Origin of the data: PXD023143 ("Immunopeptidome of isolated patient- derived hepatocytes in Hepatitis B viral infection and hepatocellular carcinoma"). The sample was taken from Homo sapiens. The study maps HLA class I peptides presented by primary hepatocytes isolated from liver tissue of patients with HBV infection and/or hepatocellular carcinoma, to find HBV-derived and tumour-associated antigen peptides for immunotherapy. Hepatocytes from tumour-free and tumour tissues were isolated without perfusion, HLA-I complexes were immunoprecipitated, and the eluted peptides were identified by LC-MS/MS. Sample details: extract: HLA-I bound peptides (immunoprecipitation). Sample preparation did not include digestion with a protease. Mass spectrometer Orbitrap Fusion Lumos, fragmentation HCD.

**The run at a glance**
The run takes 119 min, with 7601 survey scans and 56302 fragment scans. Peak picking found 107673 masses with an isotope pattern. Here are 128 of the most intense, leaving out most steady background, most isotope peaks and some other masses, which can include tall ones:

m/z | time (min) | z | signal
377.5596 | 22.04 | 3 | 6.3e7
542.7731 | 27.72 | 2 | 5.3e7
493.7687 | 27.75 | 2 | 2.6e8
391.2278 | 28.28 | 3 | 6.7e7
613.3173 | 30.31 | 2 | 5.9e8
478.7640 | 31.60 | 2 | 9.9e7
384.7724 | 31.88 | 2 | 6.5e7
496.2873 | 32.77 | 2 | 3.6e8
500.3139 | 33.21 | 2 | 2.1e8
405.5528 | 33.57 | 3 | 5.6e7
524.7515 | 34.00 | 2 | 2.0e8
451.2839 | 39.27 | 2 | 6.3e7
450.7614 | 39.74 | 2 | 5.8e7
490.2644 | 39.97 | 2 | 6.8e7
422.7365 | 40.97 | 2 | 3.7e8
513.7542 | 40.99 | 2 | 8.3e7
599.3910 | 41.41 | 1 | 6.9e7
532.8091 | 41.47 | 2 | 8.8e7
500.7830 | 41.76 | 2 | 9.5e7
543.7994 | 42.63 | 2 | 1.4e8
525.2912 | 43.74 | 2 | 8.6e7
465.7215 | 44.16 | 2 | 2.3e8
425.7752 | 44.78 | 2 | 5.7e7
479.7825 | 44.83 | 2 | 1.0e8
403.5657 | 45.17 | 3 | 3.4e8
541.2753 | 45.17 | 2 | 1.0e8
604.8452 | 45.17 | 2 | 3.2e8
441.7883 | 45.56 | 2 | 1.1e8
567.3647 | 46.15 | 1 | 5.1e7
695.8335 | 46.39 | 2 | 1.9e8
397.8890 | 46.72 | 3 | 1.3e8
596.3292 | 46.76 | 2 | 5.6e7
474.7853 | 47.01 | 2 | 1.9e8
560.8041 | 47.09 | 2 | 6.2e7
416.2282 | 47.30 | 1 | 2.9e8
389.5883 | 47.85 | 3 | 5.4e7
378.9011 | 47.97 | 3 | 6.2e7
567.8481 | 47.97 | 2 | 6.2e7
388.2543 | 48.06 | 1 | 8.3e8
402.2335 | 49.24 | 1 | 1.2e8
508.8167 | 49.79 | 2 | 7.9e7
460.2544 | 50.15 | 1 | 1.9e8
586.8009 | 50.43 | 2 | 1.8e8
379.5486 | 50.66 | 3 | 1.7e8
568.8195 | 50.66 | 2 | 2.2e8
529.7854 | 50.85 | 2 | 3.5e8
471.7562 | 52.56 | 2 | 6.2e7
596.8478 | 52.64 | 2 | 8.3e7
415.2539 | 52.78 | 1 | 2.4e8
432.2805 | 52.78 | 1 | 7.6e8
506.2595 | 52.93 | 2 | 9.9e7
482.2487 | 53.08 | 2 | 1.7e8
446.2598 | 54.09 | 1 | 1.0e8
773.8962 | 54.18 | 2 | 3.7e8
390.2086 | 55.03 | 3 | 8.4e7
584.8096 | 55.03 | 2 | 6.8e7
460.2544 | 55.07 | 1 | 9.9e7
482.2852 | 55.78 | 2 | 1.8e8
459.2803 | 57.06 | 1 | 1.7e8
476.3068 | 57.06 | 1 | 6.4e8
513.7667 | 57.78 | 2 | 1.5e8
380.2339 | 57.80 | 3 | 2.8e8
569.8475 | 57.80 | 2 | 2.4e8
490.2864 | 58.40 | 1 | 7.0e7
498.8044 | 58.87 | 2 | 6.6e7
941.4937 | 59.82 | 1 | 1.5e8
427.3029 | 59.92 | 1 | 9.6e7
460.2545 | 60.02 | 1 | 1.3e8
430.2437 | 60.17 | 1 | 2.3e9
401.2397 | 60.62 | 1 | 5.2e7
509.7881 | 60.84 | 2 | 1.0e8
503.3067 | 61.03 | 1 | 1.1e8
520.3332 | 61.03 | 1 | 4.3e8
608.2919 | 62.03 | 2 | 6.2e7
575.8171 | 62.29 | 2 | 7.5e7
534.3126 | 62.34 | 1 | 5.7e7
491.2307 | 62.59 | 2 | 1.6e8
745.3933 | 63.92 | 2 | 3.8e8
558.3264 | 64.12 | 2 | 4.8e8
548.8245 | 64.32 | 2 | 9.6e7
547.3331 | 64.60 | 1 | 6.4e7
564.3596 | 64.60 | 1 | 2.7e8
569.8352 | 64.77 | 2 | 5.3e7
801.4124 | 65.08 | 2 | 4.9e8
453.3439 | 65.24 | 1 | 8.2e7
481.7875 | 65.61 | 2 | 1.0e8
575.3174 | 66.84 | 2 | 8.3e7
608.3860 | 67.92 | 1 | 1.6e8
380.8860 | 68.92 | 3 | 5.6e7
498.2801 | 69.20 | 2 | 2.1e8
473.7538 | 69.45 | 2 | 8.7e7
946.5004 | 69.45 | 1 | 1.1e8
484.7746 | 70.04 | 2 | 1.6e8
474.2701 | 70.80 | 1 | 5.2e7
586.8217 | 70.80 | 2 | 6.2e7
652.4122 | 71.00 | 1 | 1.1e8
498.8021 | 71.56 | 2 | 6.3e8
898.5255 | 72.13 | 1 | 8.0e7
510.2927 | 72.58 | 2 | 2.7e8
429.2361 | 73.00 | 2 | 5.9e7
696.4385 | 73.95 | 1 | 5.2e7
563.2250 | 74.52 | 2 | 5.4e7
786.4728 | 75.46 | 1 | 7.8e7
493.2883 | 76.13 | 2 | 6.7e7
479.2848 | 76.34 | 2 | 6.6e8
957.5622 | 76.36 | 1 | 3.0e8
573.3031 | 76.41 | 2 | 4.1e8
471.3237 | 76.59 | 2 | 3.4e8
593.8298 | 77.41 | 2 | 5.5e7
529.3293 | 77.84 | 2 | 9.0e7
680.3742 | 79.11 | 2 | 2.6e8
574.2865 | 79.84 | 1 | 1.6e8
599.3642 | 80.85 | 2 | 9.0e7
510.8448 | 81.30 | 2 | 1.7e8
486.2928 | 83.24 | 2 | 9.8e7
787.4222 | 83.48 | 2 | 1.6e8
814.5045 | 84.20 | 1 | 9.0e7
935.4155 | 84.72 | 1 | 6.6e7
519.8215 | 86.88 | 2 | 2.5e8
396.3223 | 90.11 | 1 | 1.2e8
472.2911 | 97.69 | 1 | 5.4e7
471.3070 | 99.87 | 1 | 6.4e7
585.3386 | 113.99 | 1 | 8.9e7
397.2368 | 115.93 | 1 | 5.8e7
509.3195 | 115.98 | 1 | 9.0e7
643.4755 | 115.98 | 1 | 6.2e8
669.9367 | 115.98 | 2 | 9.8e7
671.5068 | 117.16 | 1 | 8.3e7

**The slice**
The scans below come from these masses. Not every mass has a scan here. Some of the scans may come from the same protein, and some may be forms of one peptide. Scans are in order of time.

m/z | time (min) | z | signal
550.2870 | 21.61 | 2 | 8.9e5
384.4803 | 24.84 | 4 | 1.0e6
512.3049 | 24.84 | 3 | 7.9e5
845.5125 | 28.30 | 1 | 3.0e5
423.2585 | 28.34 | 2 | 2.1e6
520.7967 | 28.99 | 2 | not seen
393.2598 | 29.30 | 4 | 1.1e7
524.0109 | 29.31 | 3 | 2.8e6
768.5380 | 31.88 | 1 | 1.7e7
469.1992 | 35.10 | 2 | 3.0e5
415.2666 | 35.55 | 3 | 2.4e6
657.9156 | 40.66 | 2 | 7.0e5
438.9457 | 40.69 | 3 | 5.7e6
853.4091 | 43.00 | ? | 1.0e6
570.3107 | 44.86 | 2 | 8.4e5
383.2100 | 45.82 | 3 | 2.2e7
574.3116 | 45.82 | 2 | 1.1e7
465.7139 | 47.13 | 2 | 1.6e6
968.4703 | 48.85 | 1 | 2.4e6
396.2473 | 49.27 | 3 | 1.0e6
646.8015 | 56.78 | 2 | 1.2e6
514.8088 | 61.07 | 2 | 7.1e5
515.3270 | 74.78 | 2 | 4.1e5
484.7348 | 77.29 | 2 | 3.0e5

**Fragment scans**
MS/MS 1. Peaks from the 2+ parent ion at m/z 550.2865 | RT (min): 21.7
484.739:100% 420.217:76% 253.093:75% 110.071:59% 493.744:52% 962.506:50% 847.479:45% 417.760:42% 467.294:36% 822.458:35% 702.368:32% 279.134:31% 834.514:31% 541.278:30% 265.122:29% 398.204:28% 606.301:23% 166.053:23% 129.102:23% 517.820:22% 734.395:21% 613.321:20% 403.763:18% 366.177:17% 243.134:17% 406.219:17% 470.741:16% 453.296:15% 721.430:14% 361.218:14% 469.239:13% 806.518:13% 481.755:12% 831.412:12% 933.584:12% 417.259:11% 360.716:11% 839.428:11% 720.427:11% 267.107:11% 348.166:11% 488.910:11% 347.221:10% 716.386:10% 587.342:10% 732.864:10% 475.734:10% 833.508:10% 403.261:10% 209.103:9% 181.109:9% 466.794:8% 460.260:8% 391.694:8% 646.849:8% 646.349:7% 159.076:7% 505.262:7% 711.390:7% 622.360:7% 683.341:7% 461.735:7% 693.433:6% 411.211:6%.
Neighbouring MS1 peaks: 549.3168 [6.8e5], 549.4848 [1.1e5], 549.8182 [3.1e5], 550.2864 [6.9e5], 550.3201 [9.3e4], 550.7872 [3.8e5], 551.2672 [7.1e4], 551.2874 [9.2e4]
Peaks accounted for: 110.071 immonium H; 181.109 internal-HA-CO; 209.103 internal-HA; 243.134 y2-H2O; 253.093 b2; 267.107 internal-HE; 348.166 b3-H2O; 366.177 b3; 398.204 y3; 411.211 b7-H2O^2+; 420.217 b7^2+; 469.239 y4; 475.734 b8-H2O^2+; 481.755 y8^2+; 484.739 b8^2+; 541.278 precursor-H2O^2+; 606.301 y5; 613.321 b5-H2O; 702.368 b6; 716.386 y6-H2O; 734.395 y6; 839.428 b7; 847.479 y7; 962.506 y8
Peptide candidates: {"HDLKHAHEL": "confident"}

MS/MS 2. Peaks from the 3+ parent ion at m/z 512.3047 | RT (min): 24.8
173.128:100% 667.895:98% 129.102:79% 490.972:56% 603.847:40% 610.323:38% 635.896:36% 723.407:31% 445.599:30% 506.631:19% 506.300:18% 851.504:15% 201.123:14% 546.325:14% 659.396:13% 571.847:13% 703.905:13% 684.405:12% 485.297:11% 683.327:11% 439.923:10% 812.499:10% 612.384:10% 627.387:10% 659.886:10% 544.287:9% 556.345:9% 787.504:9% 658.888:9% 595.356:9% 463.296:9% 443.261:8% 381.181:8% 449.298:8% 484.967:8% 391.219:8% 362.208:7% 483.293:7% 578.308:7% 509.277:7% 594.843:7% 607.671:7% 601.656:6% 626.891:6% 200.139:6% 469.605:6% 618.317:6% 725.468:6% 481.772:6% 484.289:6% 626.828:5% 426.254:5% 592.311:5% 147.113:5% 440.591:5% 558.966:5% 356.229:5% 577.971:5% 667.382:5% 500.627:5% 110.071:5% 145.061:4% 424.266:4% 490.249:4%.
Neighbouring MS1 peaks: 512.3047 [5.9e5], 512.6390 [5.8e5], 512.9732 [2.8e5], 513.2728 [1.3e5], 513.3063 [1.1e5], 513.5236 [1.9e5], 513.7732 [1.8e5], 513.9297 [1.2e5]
Peaks accounted for: 129.102 y1-H2O; 147.113 y1; 173.128 a2; 201.123 b2; 356.229 internal-IKN; 362.208 y6^2+; 381.181 y3; 426.254 y7^2+; 443.261 b4; 445.599 y11^3+; 463.296 b8^2+; 481.772 y8-NH3^2+; 483.293 y12^3+; 484.289 internal-KNIQ; 490.972 precursor-CH4SO^3+; 506.300 precursor-H2O^3+; 506.631 precursor-NH3^3+; 509.277 y4; 546.325 y5-CH4SO; 556.345 b5; 571.847 y10-CH4SO^2+; 592.311 y5-H2O; 594.843 y10-H2O^2+; 603.847 y10^2+; 610.323 y5; 635.896 y11-CH4SO^2+; 658.888 y11-H2O^2+; 659.396 y11-H2O^2+ M+1; 667.382 b6-NH3; 667.895 y11^2+; 684.405 b6; 723.407 y6; 787.504 y7-CH4SO; 812.499 b7; 851.504 y7
Peptide candidates: {"SIKNIQKITKSM[Oxidation]K": "confident"}

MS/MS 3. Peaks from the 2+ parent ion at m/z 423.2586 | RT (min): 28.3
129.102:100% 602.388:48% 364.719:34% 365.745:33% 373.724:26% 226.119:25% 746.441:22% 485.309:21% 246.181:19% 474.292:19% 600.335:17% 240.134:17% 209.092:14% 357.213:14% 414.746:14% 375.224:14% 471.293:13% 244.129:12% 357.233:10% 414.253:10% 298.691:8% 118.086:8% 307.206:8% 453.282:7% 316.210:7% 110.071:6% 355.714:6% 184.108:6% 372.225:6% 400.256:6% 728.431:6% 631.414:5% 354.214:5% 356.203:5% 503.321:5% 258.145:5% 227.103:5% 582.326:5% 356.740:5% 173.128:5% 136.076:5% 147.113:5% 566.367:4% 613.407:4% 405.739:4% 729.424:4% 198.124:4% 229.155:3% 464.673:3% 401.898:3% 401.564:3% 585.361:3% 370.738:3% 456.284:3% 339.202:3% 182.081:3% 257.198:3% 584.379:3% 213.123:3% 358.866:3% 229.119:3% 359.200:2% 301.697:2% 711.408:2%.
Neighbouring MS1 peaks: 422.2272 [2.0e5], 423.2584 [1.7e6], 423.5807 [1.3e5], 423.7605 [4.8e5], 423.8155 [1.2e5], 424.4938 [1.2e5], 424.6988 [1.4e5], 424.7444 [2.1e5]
Peaks accounted for: 118.086 y1; 226.119 b2-H2O; 227.103 b2-NH3; 229.119 internal-VE; 229.155 y2-NH3; 240.134 internal-EK-H2O; 244.129 b2; 246.181 y2; 257.198 internal-KK; 258.145 internal-EK; 301.697 y5^2+; 354.214 b3-H2O; 355.714 b6-H2O^2+; 356.203 b6-NH3^2+; 356.740 y6-H2O^2+; 357.213 y3-H2O; 357.233 y6-NH3^2+; 364.719 b6^2+; 365.745 y6^2+; 372.225 b3; 375.224 y3; 414.253 precursor-H2O^2+; 414.746 precursor-NH3^2+; 453.282 b4-H2O; 456.284 y4-H2O; 471.293 b4; 474.292 y4; 485.309 internal-KKVE; 582.326 b5-H2O; 584.379 y5-H2O; 585.361 y5-NH3; 600.335 b5; 602.388 y5; 711.408 b6-NH3; 728.431 b6
Peptide candidates: {"DKKVEKV": "fairly confident"}

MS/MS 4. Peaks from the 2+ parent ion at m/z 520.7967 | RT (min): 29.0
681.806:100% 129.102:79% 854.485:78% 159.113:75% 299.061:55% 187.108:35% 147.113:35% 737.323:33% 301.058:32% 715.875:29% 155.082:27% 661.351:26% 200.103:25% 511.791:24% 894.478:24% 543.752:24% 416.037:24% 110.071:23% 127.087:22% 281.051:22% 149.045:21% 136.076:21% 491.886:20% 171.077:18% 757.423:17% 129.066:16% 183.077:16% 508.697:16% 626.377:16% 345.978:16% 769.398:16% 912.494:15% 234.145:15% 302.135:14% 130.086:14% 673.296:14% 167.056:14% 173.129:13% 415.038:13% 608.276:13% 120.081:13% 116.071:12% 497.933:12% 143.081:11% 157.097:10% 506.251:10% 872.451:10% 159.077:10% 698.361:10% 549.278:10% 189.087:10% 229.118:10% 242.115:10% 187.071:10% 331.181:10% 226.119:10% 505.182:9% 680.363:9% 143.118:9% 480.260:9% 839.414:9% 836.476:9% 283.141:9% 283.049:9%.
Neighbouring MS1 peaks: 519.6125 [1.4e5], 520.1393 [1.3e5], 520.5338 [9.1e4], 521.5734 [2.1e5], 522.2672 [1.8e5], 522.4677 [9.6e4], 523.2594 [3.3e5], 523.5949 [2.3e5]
Peaks accounted for: 110.071 immonium H; 129.102 y1-H2O; 130.086 y1-NH3; 147.113 y1; 159.113 a2; 187.108 b2; 302.135 b3; 511.791 precursor-H2O^2+; 626.377 y5; 757.423 b7; 836.476 y7-H2O; 854.485 y7; 894.478 b8
Peptide candidates: {"SVDLSRVHK": "confident"}

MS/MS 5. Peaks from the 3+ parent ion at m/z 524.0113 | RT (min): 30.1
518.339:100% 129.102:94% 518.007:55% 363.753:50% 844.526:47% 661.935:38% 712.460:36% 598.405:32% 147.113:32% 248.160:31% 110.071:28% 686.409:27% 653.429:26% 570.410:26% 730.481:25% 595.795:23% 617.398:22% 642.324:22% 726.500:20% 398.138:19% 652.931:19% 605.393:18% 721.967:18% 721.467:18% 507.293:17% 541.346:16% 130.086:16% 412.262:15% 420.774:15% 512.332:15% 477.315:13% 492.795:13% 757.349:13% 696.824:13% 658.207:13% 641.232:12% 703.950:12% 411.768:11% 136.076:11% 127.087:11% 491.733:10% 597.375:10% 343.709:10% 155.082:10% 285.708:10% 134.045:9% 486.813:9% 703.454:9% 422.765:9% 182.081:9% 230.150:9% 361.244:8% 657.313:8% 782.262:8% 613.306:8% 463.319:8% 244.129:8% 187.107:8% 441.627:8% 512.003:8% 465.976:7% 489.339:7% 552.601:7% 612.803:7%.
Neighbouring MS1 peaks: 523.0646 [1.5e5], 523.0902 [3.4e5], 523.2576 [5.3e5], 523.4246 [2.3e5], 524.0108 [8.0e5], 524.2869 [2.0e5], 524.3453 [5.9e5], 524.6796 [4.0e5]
Peaks accounted for: 127.087 b2-NH3^2+; 129.102 y1-H2O; 130.086 y1-NH3; 147.113 y1; 230.150 y2-H2O; 248.160 y2; 361.244 y3; 363.753 b6^2+; 411.768 b7-H2O^2+; 412.262 b7-NH3^2+; 420.774 b7^2+; 422.765 y7^2+; 477.315 b8^2+; 486.813 y8^2+; 489.339 y4; 518.007 precursor-H2O^3+; 518.339 precursor-NH3^3+; 541.346 b9^2+; 570.410 a5; 598.405 b5; 605.393 b10^2+; 617.398 y5; 652.931 b11-H2O^2+; 653.429 b11-H2O^2+ M+1; 661.935 b11^2+; 703.454 b12-H2O^2+; 703.950 b12-NH3^2+; 712.460 b12^2+; 726.500 b6; 730.481 y6; 844.526 y7
Peptide candidates: {"RLKSIKNIQKITK": "confident"}

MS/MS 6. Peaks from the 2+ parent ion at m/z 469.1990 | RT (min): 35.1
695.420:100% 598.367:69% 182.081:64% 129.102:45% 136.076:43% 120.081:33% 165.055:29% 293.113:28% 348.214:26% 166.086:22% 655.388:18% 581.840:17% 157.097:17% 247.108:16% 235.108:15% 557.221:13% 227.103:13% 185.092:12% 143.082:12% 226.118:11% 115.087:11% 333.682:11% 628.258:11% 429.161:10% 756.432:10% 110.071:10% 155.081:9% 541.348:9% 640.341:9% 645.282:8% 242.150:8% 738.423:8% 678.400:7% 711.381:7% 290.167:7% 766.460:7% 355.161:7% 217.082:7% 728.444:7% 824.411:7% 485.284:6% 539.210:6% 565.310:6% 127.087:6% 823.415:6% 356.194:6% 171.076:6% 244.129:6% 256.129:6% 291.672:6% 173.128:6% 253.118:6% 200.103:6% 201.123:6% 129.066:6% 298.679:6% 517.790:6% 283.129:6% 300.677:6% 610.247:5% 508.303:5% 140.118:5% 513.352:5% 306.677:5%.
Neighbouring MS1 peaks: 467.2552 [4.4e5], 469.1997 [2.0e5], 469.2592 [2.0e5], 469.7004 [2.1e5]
Peaks accounted for: 129.066 b2; 136.076 immonium Y; 182.081 y1; 226.118 b3; 293.113 y2-NH3; 355.161 b4; 429.161 internal-PESD; 539.210 b6-H2O; 557.221 b6; 610.247 b7-H2O; 628.258 b7
Peptide candidates: {"AGPESDAQY": "confident"}

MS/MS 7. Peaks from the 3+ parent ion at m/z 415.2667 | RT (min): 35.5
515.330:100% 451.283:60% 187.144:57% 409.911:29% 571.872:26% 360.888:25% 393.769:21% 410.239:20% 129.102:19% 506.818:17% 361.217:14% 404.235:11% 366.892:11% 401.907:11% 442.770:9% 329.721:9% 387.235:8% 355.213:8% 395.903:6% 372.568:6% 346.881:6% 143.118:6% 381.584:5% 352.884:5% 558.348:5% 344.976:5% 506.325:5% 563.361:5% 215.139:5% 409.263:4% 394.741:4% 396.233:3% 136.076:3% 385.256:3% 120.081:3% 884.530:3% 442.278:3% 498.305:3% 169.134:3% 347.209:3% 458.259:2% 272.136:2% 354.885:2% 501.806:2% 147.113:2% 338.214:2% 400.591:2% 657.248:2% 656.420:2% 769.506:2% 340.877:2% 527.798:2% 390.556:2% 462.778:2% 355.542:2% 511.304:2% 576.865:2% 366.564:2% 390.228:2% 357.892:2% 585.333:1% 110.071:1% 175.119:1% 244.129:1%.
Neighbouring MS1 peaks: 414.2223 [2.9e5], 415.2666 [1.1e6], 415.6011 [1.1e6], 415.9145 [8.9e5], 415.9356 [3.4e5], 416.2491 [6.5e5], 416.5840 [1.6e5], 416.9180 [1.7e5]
Peaks accounted for: 129.102 y1-H2O; 147.113 y1; 187.144 a2; 215.139 b2; 244.129 internal-KD; 381.584 y9^3+; 385.256 y6-NH3^2+; 393.769 y6^2+; 409.263 precursor-H2O^3+; 442.278 y7-H2O^2+; 442.770 y7-NH3^2+; 451.283 y7^2+; 458.259 b4; 506.325 y8-H2O^2+; 506.818 y8-NH3^2+; 515.330 y8^2+; 563.361 y9-NH3^2+; 571.872 y9^2+; 656.420 y5-NH3; 769.506 y6-NH3; 884.530 y7-NH3
Peptide candidates: {"TLKDITRRLK": "confident"}

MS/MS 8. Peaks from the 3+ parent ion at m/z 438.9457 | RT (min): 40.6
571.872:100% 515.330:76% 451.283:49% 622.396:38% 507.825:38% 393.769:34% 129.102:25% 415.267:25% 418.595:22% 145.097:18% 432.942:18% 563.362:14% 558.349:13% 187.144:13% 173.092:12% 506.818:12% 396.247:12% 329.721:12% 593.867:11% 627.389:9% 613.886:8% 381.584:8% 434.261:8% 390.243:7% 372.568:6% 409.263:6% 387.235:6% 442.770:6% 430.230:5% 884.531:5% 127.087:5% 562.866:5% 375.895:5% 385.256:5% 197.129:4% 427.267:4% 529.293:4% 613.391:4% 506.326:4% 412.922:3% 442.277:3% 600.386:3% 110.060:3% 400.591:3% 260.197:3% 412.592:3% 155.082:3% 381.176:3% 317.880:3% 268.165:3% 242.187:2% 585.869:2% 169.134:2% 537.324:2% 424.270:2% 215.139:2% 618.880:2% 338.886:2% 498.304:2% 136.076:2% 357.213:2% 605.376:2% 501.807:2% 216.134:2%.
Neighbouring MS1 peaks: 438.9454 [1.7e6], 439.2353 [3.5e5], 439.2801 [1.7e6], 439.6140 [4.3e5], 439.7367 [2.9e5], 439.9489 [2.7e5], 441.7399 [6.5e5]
Against scan 7, this peptide measures about 71.04 Da heavier. Recurring here: that scan's y6^2+, y7^2+, y8^2+, y9^2+ and y9^3+. Moved by the same mass: scan 7's b4 to 529.293 (b5 here).
Peaks accounted for: 129.102 y1-H2O; 145.097 a2; 155.082 b2-H2O; 173.092 b2; 187.144 internal-TL-CO; 197.129 internal-TL-H2O; 215.139 internal-TL; 242.187 y2-H2O; 260.197 y2; 268.165 b3-H2O; 357.213 internal-LKD; 381.584 y9^3+; 385.256 y6-NH3^2+; 393.769 y6^2+; 415.267 y10^3+; 432.942 precursor-H2O^3+; 442.277 y7-H2O^2+; 442.770 y7-NH3^2+; 451.283 y7^2+; 506.326 y8-H2O^2+; 506.818 y8-NH3^2+; 515.330 y8^2+; 529.293 b5; 562.866 y9-H2O^2+; 563.362 y9-NH3^2+; 571.872 y9^2+; 613.391 y10-H2O^2+; 613.886 y10-NH3^2+; 622.396 y10^2+; 884.531 y7-NH3
Peptide candidates: {"ATLKDITRRLK": "confident"}

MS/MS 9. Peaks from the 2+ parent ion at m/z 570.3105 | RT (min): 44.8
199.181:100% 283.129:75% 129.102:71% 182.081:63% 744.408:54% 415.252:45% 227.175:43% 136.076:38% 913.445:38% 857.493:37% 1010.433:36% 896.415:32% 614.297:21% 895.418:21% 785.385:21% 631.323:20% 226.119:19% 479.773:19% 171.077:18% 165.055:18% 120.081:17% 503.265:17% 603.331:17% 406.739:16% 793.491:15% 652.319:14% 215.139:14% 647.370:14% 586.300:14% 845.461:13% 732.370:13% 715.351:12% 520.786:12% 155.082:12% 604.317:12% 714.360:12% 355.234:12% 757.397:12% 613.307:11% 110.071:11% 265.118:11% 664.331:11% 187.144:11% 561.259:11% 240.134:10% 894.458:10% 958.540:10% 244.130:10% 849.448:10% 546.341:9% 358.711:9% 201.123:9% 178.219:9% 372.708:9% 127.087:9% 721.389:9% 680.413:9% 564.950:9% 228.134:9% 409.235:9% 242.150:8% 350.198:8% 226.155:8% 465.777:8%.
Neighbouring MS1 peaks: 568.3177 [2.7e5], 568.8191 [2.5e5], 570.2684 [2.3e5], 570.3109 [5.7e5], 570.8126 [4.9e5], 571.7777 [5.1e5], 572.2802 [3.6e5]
Peaks accounted for: 136.076 immonium Y; 182.081 y1; 187.144 internal-IT-CO; 199.181 a2; 215.139 internal-IT; 227.175 b2; 228.134 internal-NI; 242.150 internal-LQ; 265.118 y2-H2O; 283.129 y2; 355.234 b3; 372.708 b6^2+; 479.773 b8^2+; 503.265 internal-KM[Oxidation]NI; 680.413 b6-CH4SO; 721.389 y6-CH4SO; 744.408 b6; 785.385 y6; 793.491 b7-CH4SO; 849.448 y7-CH4SO; 857.493 b7; 896.415 y7-NH3; 913.445 y7; 958.540 b8
Peptide candidates: {"ILQKM[Oxidation]NITY": "confident"}

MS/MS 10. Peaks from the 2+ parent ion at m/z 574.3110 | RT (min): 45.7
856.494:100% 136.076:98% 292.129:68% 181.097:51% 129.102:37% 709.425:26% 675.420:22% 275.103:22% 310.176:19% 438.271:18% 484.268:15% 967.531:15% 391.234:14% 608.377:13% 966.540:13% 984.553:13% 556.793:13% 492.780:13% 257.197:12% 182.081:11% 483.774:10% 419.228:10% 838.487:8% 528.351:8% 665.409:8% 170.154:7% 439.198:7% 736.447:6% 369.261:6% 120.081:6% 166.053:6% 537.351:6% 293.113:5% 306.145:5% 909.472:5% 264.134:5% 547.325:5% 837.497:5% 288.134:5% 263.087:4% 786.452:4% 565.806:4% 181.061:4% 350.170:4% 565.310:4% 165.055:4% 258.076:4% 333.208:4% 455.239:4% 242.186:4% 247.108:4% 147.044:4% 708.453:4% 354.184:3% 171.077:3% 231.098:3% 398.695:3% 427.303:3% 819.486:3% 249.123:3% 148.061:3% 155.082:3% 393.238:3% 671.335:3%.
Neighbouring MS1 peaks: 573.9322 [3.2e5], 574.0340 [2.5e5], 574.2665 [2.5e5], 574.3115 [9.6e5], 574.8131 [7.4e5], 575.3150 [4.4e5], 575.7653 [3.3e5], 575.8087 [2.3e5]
Peaks accounted for: 120.081 immonium F; 136.076 immonium Y; 182.081 y1; 242.186 internal-IK; 249.123 internal-FT; 257.197 internal-KK; 264.134 a2; 275.103 b2-NH3; 288.134 internal-FTG-H2O; 292.129 b2; 306.145 internal-FTG; 310.176 y2; 419.228 internal-FTGI; 427.303 internal-GIKK; 438.271 y3; 439.198 b3; 483.774 b8^2+; 484.268 y8-NH3^2+; 492.780 y8^2+; 565.310 precursor-H2O^2+; 565.806 precursor-H2O^2+ M+1; 608.377 y5; 709.425 y6; 838.487 y7-H2O; 856.494 y7; 966.540 b8; 967.531 y8-NH3; 984.553 y8
Peptide candidates: {"YQFTGIKKY": "confident"}

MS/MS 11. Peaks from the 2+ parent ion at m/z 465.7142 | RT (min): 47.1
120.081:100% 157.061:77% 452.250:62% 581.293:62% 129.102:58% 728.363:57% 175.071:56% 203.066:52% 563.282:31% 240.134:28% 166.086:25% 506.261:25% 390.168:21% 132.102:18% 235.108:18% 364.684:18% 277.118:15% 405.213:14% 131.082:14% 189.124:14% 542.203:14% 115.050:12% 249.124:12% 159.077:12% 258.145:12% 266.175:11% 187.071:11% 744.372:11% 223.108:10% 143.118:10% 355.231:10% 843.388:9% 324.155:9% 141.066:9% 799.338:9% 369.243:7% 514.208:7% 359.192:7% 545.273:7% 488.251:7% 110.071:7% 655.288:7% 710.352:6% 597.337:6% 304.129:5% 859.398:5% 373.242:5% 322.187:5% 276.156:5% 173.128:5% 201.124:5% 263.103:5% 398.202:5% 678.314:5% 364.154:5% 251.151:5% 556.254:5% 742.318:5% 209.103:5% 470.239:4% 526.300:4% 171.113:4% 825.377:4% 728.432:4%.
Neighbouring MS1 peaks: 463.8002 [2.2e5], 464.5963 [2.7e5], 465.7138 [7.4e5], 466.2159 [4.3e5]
Peaks accounted for: 120.081 immonium F; 131.082 internal-TG-CO; 141.066 internal-TG-H2O; 159.077 internal-TG; 166.086 y1; 175.071 a2; 203.066 b2; 223.108 y2; 235.108 internal-DF-CO; 240.134 internal-EK-H2O; 249.124 internal-FE-CO; 258.145 internal-EK; 263.103 internal-DF; 277.118 internal-FE; 324.155 y3; 359.192 internal-EKT; 364.684 y6^2+; 405.213 internal-FEK; 452.250 y4; 506.261 internal-FEKT; 563.282 y5-H2O; 581.293 y5; 710.352 y6-H2O; 728.363 y6; 825.377 y7-H2O; 843.388 y7
Peptide candidates: {"SDFEKTGF": "confident"}

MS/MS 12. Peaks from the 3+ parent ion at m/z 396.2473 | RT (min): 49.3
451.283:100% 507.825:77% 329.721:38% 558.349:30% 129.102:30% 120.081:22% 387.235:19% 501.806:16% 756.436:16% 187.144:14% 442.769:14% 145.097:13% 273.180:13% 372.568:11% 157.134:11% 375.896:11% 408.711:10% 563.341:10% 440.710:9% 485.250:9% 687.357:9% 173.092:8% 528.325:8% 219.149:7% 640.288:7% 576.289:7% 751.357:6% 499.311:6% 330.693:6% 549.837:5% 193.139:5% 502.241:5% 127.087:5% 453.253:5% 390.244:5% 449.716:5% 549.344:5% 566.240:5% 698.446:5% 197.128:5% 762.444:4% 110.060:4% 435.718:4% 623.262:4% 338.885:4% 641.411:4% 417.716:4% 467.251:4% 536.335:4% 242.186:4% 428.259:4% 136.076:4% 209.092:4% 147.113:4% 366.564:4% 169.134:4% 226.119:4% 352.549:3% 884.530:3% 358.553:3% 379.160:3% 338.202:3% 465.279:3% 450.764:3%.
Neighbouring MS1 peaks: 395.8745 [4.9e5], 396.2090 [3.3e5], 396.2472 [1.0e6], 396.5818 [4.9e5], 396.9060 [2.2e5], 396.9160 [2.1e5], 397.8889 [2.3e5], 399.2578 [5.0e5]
Against scan 8, this peptide measures about 128.10 Da lighter. Recurring here: scan 8's b2. Moved by the same mass, divided by the ion's charge: scan 8's y6^2+ to 329.721 (y5^2+ here), y7^2+ to 387.235 (y6^2+ here), y8^2+ to 451.283 (y7^2+ here), y9^2+ to 507.825 (y8^2+ here), y9^3+ to 338.885 (y8^3+ here).
Peaks accounted for: 145.097 a2; 173.092 b2; 242.186 internal-LK; 273.180 y4^2+; 329.721 y5^2+; 338.885 y8^3+; 372.568 y9^3+; 387.235 y6^2+; 390.244 precursor-H2O^3+; 442.769 y7-NH3^2+; 451.283 y7^2+; 499.311 y8-NH3^2+; 507.825 y8^2+; 528.325 b9^2+; 549.344 y9-H2O^2+; 549.837 y9-NH3^2+; 558.349 y9^2+; 641.411 y5-NH3; 756.436 y6-NH3; 884.530 y7-NH3
Peptide candidates: {"ATLKDITRRL": "confident"}

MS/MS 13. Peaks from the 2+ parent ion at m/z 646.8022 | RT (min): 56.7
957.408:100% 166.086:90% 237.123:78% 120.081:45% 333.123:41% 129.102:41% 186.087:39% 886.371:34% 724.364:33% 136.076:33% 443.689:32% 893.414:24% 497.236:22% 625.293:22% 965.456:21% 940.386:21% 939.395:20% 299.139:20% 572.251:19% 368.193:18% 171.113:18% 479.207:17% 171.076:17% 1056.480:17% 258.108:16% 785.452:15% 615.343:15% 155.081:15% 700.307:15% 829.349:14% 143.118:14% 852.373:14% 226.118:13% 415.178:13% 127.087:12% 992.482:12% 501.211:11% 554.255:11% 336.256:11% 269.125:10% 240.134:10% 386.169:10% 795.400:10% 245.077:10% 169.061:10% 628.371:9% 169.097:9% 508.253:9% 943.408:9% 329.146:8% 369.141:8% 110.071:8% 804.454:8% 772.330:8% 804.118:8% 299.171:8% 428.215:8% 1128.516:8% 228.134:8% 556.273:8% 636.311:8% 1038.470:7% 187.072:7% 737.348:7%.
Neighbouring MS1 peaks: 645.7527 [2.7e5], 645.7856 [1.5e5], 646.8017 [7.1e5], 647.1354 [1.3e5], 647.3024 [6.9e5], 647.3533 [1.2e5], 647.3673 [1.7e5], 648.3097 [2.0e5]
Peaks accounted for: 120.081 immonium F; 143.118 internal-AV-CO; 166.086 y1; 169.061 b2-NH3; 169.097 internal-PA; 171.113 internal-AV; 186.087 b2; 187.072 internal-EG; 228.134 internal-GAV; 237.123 y2; 240.134 internal-PAA; 258.108 internal-QE; 269.125 b3-CH4SO; 299.171 internal-GAVA; 329.146 internal-AQE; 333.123 b3; 368.193 internal-PAAQ; 386.169 internal-AQEG; 497.236 internal-PAAQE; 501.211 b5; 508.253 b6-CH4SO; 554.255 internal-PAAQEG; 572.251 b6; 636.311 b7-CH4SO; 700.307 b7; 829.349 b8; 886.371 b9; 893.414 b10-CH4SO; 939.395 b10-H2O; 940.386 b10-NH3; 957.408 b10; 992.482 b11-CH4SO; 1038.470 b11-H2O; 1056.480 b11
Peptide candidates: {"GQM[Oxidation]PAAQEGAVAF": "confident"}

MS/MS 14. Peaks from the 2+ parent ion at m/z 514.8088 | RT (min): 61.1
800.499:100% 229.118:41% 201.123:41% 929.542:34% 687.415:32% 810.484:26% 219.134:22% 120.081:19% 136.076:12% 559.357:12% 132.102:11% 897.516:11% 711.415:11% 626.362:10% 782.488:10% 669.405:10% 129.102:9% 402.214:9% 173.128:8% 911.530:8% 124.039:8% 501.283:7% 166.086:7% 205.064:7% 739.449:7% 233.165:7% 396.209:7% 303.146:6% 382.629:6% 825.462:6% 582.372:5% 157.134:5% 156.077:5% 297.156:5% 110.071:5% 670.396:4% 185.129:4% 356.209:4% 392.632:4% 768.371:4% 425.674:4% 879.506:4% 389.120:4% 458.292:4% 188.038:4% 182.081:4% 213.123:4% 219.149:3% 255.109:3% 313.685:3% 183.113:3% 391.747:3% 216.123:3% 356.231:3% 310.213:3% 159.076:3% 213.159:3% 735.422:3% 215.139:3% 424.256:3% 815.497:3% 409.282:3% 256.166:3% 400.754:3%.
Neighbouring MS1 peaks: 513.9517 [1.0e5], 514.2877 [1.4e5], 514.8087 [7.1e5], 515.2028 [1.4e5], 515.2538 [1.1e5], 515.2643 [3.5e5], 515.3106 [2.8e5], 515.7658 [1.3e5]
Peaks accounted for: 132.102 y1; 157.134 internal-IA-CO; 159.076 internal-AS; 185.129 internal-IA; 201.123 a2; 219.134 y2; 229.118 b2; 313.685 b5^2+; 391.747 y7-H2O^2+; 400.754 y7^2+; 559.357 y5; 626.362 b5; 669.405 y6-H2O; 687.415 y6; 739.449 b6; 782.488 y7-H2O; 800.499 y7; 810.484 b7; 879.506 b8-H2O; 897.516 b8; 911.530 y8-H2O; 929.542 y8
Peptide candidates: {"VELQRIASI": "confident"}

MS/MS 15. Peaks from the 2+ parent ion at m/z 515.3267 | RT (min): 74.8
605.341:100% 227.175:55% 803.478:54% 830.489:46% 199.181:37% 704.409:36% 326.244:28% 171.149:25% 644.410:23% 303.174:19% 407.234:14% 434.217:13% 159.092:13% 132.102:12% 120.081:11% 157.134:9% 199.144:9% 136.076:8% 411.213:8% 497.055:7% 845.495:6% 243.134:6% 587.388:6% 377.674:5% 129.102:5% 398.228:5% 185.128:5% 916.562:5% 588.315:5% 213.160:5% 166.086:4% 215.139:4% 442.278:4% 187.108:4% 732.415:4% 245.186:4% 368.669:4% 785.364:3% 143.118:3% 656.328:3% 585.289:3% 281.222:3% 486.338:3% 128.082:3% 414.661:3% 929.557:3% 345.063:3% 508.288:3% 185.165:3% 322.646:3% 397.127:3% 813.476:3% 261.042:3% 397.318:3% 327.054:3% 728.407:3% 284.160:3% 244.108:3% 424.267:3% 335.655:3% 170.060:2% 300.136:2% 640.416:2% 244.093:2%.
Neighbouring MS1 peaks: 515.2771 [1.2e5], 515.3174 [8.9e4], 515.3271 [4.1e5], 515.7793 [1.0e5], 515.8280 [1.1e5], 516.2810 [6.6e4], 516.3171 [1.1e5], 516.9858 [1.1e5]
Peaks accounted for: 136.076 immonium Y; 171.149 internal-VV-CO; 185.165 internal-LV-CO; 199.144 internal-VV; 199.181 a2; 213.160 internal-LV; 227.175 b2; 303.174 y5^2+; 326.244 b3; 424.267 internal-PLGR; 508.288 y4; 588.315 y5-NH3; 605.341 y5; 704.409 y6; 803.478 y7; 916.562 y8
Peptide candidates: {"LLVVPLGRY": "confident"}

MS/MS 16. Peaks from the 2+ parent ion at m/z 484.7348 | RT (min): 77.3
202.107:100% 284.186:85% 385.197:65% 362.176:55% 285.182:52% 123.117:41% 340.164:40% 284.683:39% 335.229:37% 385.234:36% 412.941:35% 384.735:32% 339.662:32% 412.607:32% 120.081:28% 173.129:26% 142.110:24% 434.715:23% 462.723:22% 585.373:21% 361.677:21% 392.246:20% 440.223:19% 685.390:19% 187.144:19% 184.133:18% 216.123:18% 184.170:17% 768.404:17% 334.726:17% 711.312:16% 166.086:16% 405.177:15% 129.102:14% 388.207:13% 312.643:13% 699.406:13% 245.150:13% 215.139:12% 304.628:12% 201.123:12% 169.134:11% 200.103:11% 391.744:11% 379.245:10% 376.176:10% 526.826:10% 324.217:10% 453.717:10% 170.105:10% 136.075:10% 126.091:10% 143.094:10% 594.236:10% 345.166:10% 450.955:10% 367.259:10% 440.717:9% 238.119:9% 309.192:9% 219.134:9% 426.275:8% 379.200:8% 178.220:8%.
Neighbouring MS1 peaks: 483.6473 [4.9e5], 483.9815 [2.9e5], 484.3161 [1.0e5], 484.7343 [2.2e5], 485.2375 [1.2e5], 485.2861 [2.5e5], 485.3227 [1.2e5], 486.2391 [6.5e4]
Peaks accounted for: none made
Peptide candidates: unassigned

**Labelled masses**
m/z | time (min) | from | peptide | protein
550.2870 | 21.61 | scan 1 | HDLKHAHEL | ARMC8
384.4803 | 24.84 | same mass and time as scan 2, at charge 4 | SIKNIQKITKSM[Oxidation]K | ATP5F1C
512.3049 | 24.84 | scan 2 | SIKNIQKITKSM[Oxidation]K | ATP5F1C
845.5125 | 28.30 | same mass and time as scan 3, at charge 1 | DKKVEKV | -
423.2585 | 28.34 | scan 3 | DKKVEKV | -
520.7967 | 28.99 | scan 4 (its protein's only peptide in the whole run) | SVDLSRVHK | ASCC2 (rests on one peptide)
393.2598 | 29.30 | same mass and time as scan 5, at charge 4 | RLKSIKNIQKITK | ATP5F1C
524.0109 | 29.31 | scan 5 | RLKSIKNIQKITK | ATP5F1C
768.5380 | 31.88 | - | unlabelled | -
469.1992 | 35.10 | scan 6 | AGPESDAQY | ATP5MK
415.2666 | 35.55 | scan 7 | TLKDITRRLK | ATP5F1C
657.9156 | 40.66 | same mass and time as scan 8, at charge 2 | ATLKDITRRLK | ATP5F1C
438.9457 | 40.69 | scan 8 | ATLKDITRRLK | ATP5F1C
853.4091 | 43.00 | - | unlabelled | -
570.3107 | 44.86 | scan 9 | ILQKM[Oxidation]NITY | LTN1
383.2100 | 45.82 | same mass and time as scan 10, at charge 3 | YQFTGIKKY | ATP5MK
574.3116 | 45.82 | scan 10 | YQFTGIKKY | ATP5MK
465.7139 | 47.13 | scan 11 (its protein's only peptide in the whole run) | SDFEKTGF | DNAAF9 (rests on one peptide)
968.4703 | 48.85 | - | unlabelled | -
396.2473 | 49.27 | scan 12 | ATLKDITRRL | ATP5F1C
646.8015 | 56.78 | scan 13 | GQM[Oxidation]PAAQEGAVAF | TAPBP
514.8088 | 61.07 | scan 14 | VELQRIASI | ARMC8
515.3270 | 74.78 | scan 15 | LLVVPLGRY | GIMAP4
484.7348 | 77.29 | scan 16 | unlabelled | -

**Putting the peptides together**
- Scans 1 and 14: 2 peptides of Armadillo repeat-containing protein 8 (ARMC8, Q8IUR7). These scans cover residues 312-320 and 349-357 of its 673 residues.
- Scans 2, 5, 7, 8 and 12: 5 peptides of ATP synthase F(1) complex subunit gamma, mitochondrial (ATP5F1C, P36542). These scans cover residues 26-49 of its 298 residues.
- Scans 6 and 10: 2 peptides of ATP synthase F(0) complex subunit k, mitochondrial (ATP5MK, Q96IX5). These scans cover residues 2-18 of its 58 residues.